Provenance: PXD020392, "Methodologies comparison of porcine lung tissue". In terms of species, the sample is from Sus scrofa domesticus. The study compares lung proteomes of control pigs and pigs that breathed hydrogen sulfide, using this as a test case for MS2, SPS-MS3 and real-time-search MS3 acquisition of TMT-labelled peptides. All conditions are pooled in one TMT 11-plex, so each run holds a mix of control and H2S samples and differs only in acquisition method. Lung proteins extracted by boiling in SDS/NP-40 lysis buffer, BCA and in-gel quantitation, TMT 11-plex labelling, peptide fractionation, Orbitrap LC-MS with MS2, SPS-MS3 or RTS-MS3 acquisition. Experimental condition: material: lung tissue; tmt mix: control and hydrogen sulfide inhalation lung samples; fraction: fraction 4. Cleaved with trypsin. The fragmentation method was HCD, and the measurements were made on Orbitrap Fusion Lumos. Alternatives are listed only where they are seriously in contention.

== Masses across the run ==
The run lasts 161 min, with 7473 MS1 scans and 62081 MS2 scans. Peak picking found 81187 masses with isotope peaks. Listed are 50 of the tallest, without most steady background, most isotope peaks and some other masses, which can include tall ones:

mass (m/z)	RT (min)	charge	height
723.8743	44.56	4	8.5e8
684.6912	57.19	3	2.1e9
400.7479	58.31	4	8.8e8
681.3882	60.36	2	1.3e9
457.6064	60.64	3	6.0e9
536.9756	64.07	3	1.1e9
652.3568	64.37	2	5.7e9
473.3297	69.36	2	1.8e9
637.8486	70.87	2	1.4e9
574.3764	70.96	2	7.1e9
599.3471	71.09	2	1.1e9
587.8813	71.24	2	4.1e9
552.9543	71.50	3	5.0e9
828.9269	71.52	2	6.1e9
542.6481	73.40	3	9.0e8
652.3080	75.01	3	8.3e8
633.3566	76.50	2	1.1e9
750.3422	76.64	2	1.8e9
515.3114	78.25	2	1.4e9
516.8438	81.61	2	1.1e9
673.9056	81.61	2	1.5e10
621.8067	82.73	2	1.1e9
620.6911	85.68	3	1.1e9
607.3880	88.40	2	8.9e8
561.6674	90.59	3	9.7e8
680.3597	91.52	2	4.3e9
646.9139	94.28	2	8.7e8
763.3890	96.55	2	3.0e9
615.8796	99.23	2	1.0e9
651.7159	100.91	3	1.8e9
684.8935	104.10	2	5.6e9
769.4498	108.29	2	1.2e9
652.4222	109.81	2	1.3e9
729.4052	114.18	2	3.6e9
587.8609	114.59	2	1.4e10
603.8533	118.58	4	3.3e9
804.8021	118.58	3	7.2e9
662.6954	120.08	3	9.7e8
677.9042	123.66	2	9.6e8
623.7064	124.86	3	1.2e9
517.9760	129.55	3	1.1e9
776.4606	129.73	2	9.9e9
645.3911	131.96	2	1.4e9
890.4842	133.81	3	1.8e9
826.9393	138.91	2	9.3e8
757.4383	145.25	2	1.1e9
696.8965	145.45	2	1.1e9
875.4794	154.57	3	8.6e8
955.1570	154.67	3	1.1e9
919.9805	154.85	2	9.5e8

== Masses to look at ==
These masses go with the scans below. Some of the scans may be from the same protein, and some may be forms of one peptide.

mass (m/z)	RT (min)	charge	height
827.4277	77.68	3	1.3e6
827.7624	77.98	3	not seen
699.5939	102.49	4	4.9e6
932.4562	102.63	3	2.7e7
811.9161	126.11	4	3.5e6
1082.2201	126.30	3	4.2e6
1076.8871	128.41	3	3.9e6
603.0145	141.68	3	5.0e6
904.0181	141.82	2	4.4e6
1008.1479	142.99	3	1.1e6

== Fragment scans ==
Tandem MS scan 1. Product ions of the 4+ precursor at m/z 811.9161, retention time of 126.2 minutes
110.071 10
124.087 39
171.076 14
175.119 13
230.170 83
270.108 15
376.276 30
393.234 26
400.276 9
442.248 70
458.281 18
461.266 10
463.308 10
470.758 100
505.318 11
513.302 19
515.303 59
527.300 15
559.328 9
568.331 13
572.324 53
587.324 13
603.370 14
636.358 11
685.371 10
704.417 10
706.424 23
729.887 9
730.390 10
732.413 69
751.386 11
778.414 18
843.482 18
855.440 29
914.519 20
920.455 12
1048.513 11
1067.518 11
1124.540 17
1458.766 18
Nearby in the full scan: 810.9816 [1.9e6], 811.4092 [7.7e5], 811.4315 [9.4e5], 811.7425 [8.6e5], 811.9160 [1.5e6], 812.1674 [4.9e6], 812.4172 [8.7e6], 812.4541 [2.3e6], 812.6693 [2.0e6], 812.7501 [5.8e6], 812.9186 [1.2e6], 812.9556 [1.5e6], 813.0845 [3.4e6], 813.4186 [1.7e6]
Fragment matches: y1 +R 175.119, y6 706.424, y7 +H 843.482, y8 +A 914.519, y14 1458.766, y14^2 729.887, y15^2 +P 778.414, b2 +[TMT6plex]-GL 400.276, b3 +D 515.303, b4 +G 572.324, b5 +P[Oxidation] 685.371, b7 +P[Oxidation]G 855.440, b9 +PD 1067.518, b10 +G 1124.540, int(GPD) 270.108, imm(H) 110.071, cleaved tag 230.170, y14^2 iso1 730.390
Likeliest peptide: [TMT6plex]-GLDGP[Oxidation]P[Oxidation]GPDGLQGPP[Oxidation]GPP[Oxidation]GTSSVAHGFLITR (outside chance)
Source protein: Collagen type IV alpha 5 chain (COL4A5, A0A8D1DQ83), if the peptide is right

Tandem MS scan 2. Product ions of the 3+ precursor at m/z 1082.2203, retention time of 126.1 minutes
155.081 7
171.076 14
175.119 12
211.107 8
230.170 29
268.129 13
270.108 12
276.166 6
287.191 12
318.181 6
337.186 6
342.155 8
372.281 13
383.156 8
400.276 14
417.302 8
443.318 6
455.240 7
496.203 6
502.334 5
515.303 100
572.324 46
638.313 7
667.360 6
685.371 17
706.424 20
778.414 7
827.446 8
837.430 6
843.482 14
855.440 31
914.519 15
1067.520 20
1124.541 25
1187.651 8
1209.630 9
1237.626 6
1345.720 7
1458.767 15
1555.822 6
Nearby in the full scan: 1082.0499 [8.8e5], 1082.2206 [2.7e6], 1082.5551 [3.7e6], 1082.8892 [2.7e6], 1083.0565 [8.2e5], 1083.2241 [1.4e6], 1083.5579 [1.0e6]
Fragment matches: y1 +R 175.119, y2 +T 276.166, y4 +LI 502.334, y6 +GF 706.424, y7 +H 843.482, y8 +A 914.519, y11 +SSV 1187.651, y13 +GT 1345.720, y14 +P[Oxidation] 1458.767, y15 +P 1555.822, y15^2 778.414, b1 +[TMT6plex]-G 287.191, b2 +L 400.276, b3 +D 515.303, b4 +G 572.324, b5 +P[Oxidation] 685.371, b7 +P[Oxidation]G 855.440, b9 +PD 1067.520, b10 +G 1124.541, b11 +L 1237.626, b5-H2O 667.360, b7-H2O 837.430, a2 372.281, a7 827.446, a11 1209.630, int(GP) 155.081, int(GP[Oxidation]) 171.076, int(PP[Oxidation]) 211.107, int(P[Oxidation]GP) 268.129, int(GPD) 270.108, int(GFL) 318.181, int(HGF) 342.155, int(P[Oxidation]GPD) 383.156, int(HGFL) 455.240, int(P[Oxidation]P[Oxidation]GPD) 496.203, cleaved tag 230.170
Likeliest peptide: [TMT6plex]-GLDGP[Oxidation]P[Oxidation]GPDGLQGPP[Oxidation]GPP[Oxidation]GTSSVAHGFLITR (favoured)
Source protein: Collagen type IV alpha 5 chain (COL4A5, A0A8D1DQ83), if the peptide is right

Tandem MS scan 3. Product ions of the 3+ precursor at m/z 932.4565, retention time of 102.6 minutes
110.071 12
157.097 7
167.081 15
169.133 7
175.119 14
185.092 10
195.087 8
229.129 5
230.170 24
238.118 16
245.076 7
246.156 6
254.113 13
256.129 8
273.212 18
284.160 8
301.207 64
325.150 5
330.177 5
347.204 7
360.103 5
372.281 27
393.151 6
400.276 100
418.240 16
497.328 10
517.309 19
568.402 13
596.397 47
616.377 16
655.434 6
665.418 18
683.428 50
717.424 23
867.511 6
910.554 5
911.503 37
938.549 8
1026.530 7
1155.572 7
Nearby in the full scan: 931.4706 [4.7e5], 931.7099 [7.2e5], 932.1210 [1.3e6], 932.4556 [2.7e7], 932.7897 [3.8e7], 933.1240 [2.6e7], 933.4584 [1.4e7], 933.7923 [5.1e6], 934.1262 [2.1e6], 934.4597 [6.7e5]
Fragment matches: y1 +R 175.119, y2 +A 246.156, y3 +T 347.204, y4 +A 418.240, y5 +V 517.309, y6 +V 616.377, y7 +T 717.424, y9 +GH 911.503, y10 +D 1026.530, y11 +E 1155.572, b1 +[TMT6plex]-A 301.207, b2 +V 400.276, b3 +P 497.328, b4 +V 596.397, b5 +S 683.428, b7 +PS 867.511, b8 +A 938.549, y2-NH3 229.129, y3-NH3 330.177, b5-H2O 665.418, a1 273.212, a2 372.281, a4 568.402, a5 655.434, a8 910.554, int(SP-CO) 157.097, int(SP-H2O) 167.081, int(SP) 185.092, int(GH) 195.087, int(PSA-H2O) 238.118, int(ED) 245.076, int(PSA) 256.129, int(PVS) 284.160, int(EDD) 360.103, imm(H) 110.071, cleaved tag 230.170
Likeliest peptide: [TMT6plex]-AVPVSPSAVEDDEDEDGHTVVATAR (secure)
Source protein: Zona occludens protein 1 (TJP1, A0A8D0VFE9)

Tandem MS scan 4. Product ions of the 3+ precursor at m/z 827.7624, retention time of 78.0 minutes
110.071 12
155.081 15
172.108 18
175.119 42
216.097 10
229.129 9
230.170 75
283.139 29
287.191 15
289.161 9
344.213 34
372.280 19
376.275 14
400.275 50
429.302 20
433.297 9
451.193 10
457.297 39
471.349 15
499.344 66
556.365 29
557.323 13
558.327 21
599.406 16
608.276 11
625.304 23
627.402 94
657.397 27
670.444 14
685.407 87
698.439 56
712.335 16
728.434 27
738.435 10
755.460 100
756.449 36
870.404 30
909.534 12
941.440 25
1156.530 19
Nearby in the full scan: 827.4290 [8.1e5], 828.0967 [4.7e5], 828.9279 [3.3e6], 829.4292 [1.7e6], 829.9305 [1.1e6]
Fragment matches: y1 +R 175.119, y5 625.304, y6 +S 712.335, y8 +GT 870.404, y9 +A 941.440, y11 +SQ 1156.530, b1 +[TMT6plex]-G 287.191, b2 +L 400.275, b3 +V 499.344, b4 +Q 627.402, b5 +A 698.439, b6 +G 755.460, b8 +PG 909.534, y5-NH3 608.276, b6-NH3 738.435, a2 372.280, a3 471.349, a4 599.406, a5 670.444, int(GP) 155.081, int(QS) 216.097, int(PGQ) 283.139, int(PTHD) 451.193, imm(H) 110.071, cleaved tag 230.170
Likeliest peptide: [TMT6plex]-GLVQAGPGQSSLSQAGTSPTHDR as its M+1 isotope (secure)
Source protein: Coiled-coil domain containing 51 (CCDC51, A0A8D1YTP2)

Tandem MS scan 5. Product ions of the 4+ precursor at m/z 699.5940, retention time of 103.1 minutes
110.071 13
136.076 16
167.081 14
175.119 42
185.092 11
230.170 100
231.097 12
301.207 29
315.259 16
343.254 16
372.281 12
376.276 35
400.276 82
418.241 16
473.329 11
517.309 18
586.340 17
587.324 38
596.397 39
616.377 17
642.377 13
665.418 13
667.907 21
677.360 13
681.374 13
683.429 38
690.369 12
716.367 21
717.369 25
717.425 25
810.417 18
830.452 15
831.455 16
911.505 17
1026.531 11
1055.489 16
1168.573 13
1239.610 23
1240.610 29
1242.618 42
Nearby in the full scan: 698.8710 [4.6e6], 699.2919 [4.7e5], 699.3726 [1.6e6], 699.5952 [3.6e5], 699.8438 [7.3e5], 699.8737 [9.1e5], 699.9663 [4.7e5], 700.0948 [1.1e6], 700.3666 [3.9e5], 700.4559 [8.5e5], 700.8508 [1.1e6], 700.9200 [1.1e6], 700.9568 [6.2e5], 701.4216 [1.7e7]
The same neutral mass as scan 3, in a different charge state and at about the same time. The peaks in common include scan 3's b5, y1, y4, y5, y6, y7, y9 and y10.
Fragment matches: y1 +R 175.119, y4 +ATA 418.241, y5 +V 517.309, y6 +V 616.377, y7 +T 717.425, y9 +GH 911.505, y10 +D 1026.531, b1 +[TMT6plex]-A 301.207, b2 +V 400.276, b4 +PV 596.397, b5 +S 683.429, b5-H2O 665.418, a2 372.281, imm(H) 110.071, cleaved tag 230.170
Likeliest peptide: [TMT6plex]-AVPVSPSAVEDDEDEDGHTVVATAR (probable)
Source protein: Zona occludens protein 1 (TJP1, A0A8D0VFE9)

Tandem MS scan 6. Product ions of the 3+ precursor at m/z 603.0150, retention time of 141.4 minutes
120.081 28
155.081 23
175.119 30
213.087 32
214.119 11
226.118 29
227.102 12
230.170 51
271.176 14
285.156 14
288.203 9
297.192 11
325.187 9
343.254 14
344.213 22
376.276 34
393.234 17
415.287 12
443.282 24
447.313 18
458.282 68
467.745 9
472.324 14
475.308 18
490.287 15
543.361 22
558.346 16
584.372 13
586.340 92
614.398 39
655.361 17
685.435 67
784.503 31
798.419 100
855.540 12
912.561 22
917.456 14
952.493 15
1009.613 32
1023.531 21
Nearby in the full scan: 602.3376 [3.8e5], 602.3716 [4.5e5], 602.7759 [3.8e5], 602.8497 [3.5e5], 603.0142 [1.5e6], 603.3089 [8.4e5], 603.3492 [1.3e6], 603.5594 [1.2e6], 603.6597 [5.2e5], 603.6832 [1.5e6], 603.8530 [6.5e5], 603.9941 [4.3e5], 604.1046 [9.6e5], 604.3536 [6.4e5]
Fragment matches: y1 +R 175.119, y2 +L 288.203, y4 +AI 472.324, y5 +A 543.361, y6 +A 614.398, y7 +A 685.435, y8 +V 784.503, y9 +A 855.540, y10 +G 912.561, y11 +P 1009.613, b1 +[TMT6plex]-L 343.254, b2 +D 458.282, b3 +Q 586.340, b5 +PD 798.419, b7 +PG 952.493, b8 +A 1023.531, y2-NH3 271.176, a3 558.346, int(PG) 155.081, int(PD) 213.087, int(AAA) 214.119, int(QP) 226.118, int(AAAA) 285.156, int(PGAV) 325.187, cleaved tag 230.170
Likeliest peptide: [TMT6plex]-LDQPDPGAVAAAAILR (secure)
Source protein: Triokinase/FMN cyclase (TKFC, F1RKQ4)

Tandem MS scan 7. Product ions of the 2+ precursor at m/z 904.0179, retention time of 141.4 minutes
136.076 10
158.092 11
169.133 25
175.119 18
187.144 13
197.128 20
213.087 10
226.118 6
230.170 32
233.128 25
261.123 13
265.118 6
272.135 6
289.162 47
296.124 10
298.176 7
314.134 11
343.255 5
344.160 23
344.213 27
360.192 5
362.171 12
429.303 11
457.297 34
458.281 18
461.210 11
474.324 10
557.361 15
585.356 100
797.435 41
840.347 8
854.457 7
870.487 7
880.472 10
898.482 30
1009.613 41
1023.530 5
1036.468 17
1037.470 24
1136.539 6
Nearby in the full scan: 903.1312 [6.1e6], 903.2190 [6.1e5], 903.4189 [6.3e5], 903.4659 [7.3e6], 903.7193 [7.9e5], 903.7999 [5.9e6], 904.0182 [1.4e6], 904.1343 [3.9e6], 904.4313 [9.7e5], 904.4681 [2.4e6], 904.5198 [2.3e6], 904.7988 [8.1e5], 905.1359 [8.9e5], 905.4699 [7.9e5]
The same neutral mass as scan 6, at another charge and at about the same time. Shared peaks include scan 6's b1, b2, b8, y1 and y11.
Fragment matches: y1 +R 175.119, y11 1009.613, b1 +[TMT6plex]-L 343.255, b2 +D 458.281, b8 1023.530, y1-NH3 158.092, cleaved tag 230.170
Likeliest peptide: [TMT6plex]-LDQPDPGAVAAAAILR (probable)
Source protein: Triokinase/FMN cyclase (TKFC, F1RKQ4)
Apparently also in the isolation window: [TMT6plex]-NLQPDTPYTITVVPVYSEGDGGR, charge 3, m/z 903.13; its peaks: y3 289.162, b2 457.297, y5 461.210, b3 585.356, b5 797.435, y8 840.347, b6 898.482, y10 1036.468

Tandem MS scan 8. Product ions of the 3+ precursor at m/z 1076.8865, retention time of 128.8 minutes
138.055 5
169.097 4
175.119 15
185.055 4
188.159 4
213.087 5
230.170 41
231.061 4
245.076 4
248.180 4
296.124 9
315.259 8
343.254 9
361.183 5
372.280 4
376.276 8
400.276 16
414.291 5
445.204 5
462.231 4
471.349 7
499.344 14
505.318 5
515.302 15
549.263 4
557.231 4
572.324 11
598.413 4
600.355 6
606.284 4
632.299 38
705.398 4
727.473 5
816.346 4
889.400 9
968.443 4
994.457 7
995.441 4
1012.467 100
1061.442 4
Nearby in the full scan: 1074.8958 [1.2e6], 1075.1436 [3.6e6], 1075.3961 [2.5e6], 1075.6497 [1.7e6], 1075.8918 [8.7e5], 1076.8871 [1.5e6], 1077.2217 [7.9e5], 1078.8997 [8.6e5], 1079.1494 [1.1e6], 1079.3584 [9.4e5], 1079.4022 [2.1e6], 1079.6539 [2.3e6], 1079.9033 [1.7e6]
Fragment matches: nothing assigned
Likeliest peptide: no reliable match

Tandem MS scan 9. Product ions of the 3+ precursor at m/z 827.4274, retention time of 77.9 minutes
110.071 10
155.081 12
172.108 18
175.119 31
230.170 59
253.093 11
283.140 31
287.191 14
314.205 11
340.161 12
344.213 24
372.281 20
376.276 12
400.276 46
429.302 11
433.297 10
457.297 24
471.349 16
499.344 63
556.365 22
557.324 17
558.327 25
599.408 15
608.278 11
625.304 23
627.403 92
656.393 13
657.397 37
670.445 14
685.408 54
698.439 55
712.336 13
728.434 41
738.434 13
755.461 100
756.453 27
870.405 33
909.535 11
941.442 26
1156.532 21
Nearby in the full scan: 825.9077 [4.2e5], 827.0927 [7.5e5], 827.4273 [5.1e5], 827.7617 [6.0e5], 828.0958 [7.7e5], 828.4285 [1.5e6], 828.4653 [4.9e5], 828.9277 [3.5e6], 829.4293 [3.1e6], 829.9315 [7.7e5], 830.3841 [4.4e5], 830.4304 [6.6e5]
Fragment matches: y1 +R 175.119, y5 625.304, y6 +S 712.336, y8 +GT 870.405, y9 +A 941.442, y11 +SQ 1156.532, b1 +[TMT6plex]-G 287.191, b2 +L 400.276, b3 +V 499.344, b4 +Q 627.403, b5 +A 698.439, b6 +G 755.461, b8 +PG 909.535, y5-NH3 608.278, b6-NH3 738.434, a2 372.281, a3 471.349, a4 599.408, a5 670.445, int(GP) 155.081, int(HD) 253.093, int(PGQ) 283.140, int(GPGQ) 340.161, imm(H) 110.071, cleaved tag 230.170
Likeliest peptide: [TMT6plex]-GLVQAGPGQSSLSQAGTSPTHDR (secure)
Source protein: Coiled-coil domain containing 51 (CCDC51, A0A8D1YTP2)

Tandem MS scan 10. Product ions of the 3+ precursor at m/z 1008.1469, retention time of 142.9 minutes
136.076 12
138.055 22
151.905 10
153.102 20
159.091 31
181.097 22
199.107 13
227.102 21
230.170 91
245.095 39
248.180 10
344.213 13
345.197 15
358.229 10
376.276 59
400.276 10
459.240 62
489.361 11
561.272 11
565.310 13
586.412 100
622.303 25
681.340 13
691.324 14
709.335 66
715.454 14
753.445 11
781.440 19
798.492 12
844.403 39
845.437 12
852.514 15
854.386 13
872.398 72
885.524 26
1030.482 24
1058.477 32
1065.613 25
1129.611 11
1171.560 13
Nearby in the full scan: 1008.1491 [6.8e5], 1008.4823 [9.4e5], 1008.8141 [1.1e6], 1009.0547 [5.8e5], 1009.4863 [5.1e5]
Fragment matches: y1 +K[TMT6plex] 376.276, y2 +L 489.361, y3 +P 586.412, y4 +E 715.454, y4^2 358.229, b1 +[TMT6plex]-N 344.213, b2 +D 459.240, b3 +Y 622.303, b4 +S 709.335, b5 +Y 872.398, b6 +W 1058.477, b7 +L 1171.560, y5-CH4SO 798.492, y6-CH4SO 885.524, y8-CH4SO 1129.611, b4-H2O 691.324, b5-H2O 854.386, a4 681.340, a5 844.403, a6 1030.482, int(TP-H2O) 181.097, int(TP) 199.107, int(PE) 227.102, int(PM[Oxidation]) 245.095, imm(Y) 136.076, imm(W) 159.091, cleaved tag 230.170
Likeliest peptide: [TMT6plex]-NDYSYWLSTPEPM[Oxidation]PM[Oxidation]SM[Oxidation]EPLK[TMT6plex] (outside chance)
Source protein: Collagen type IV alpha 5 chain (COL4A5, A0A8D1DQ83), if the peptide is right

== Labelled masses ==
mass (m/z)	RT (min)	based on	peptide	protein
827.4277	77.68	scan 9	[TMT6plex]-GLVQAGPGQSSLSQAGTSPTHDR	CCDC51
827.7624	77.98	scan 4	[TMT6plex]-GLVQAGPGQSSLSQAGTSPTHDR as its M+1 isotope	CCDC51
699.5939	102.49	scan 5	[TMT6plex]-AVPVSPSAVEDDEDEDGHTVVATAR	TJP1
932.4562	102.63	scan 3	[TMT6plex]-AVPVSPSAVEDDEDEDGHTVVATAR	TJP1
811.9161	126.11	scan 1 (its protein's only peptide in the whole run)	[TMT6plex]-GLDGP[Oxidation]P[Oxidation]GPDGLQGPP[Oxidation]GPP[Oxidation]GTSSVAHGFLITR (only a guess)	COL4A5, if the peptide is right (rests on one peptide)
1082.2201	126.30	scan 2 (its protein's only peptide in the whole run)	[TMT6plex]-GLDGP[Oxidation]P[Oxidation]GPDGLQGPP[Oxidation]GPP[Oxidation]GTSSVAHGFLITR (uncertain)	COL4A5, if the peptide is right (rests on one peptide)
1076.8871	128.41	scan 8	unknown	-
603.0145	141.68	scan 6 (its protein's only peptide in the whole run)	[TMT6plex]-LDQPDPGAVAAAAILR	TKFC (rests on one peptide)
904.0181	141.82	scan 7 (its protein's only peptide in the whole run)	[TMT6plex]-LDQPDPGAVAAAAILR	TKFC (rests on one peptide)
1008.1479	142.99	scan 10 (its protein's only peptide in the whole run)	[TMT6plex]-NDYSYWLSTPEPM[Oxidation]PM[Oxidation]SM[Oxidation]EPLK[TMT6plex] (only a guess)	COL4A5, if the peptide is right (rests on one peptide)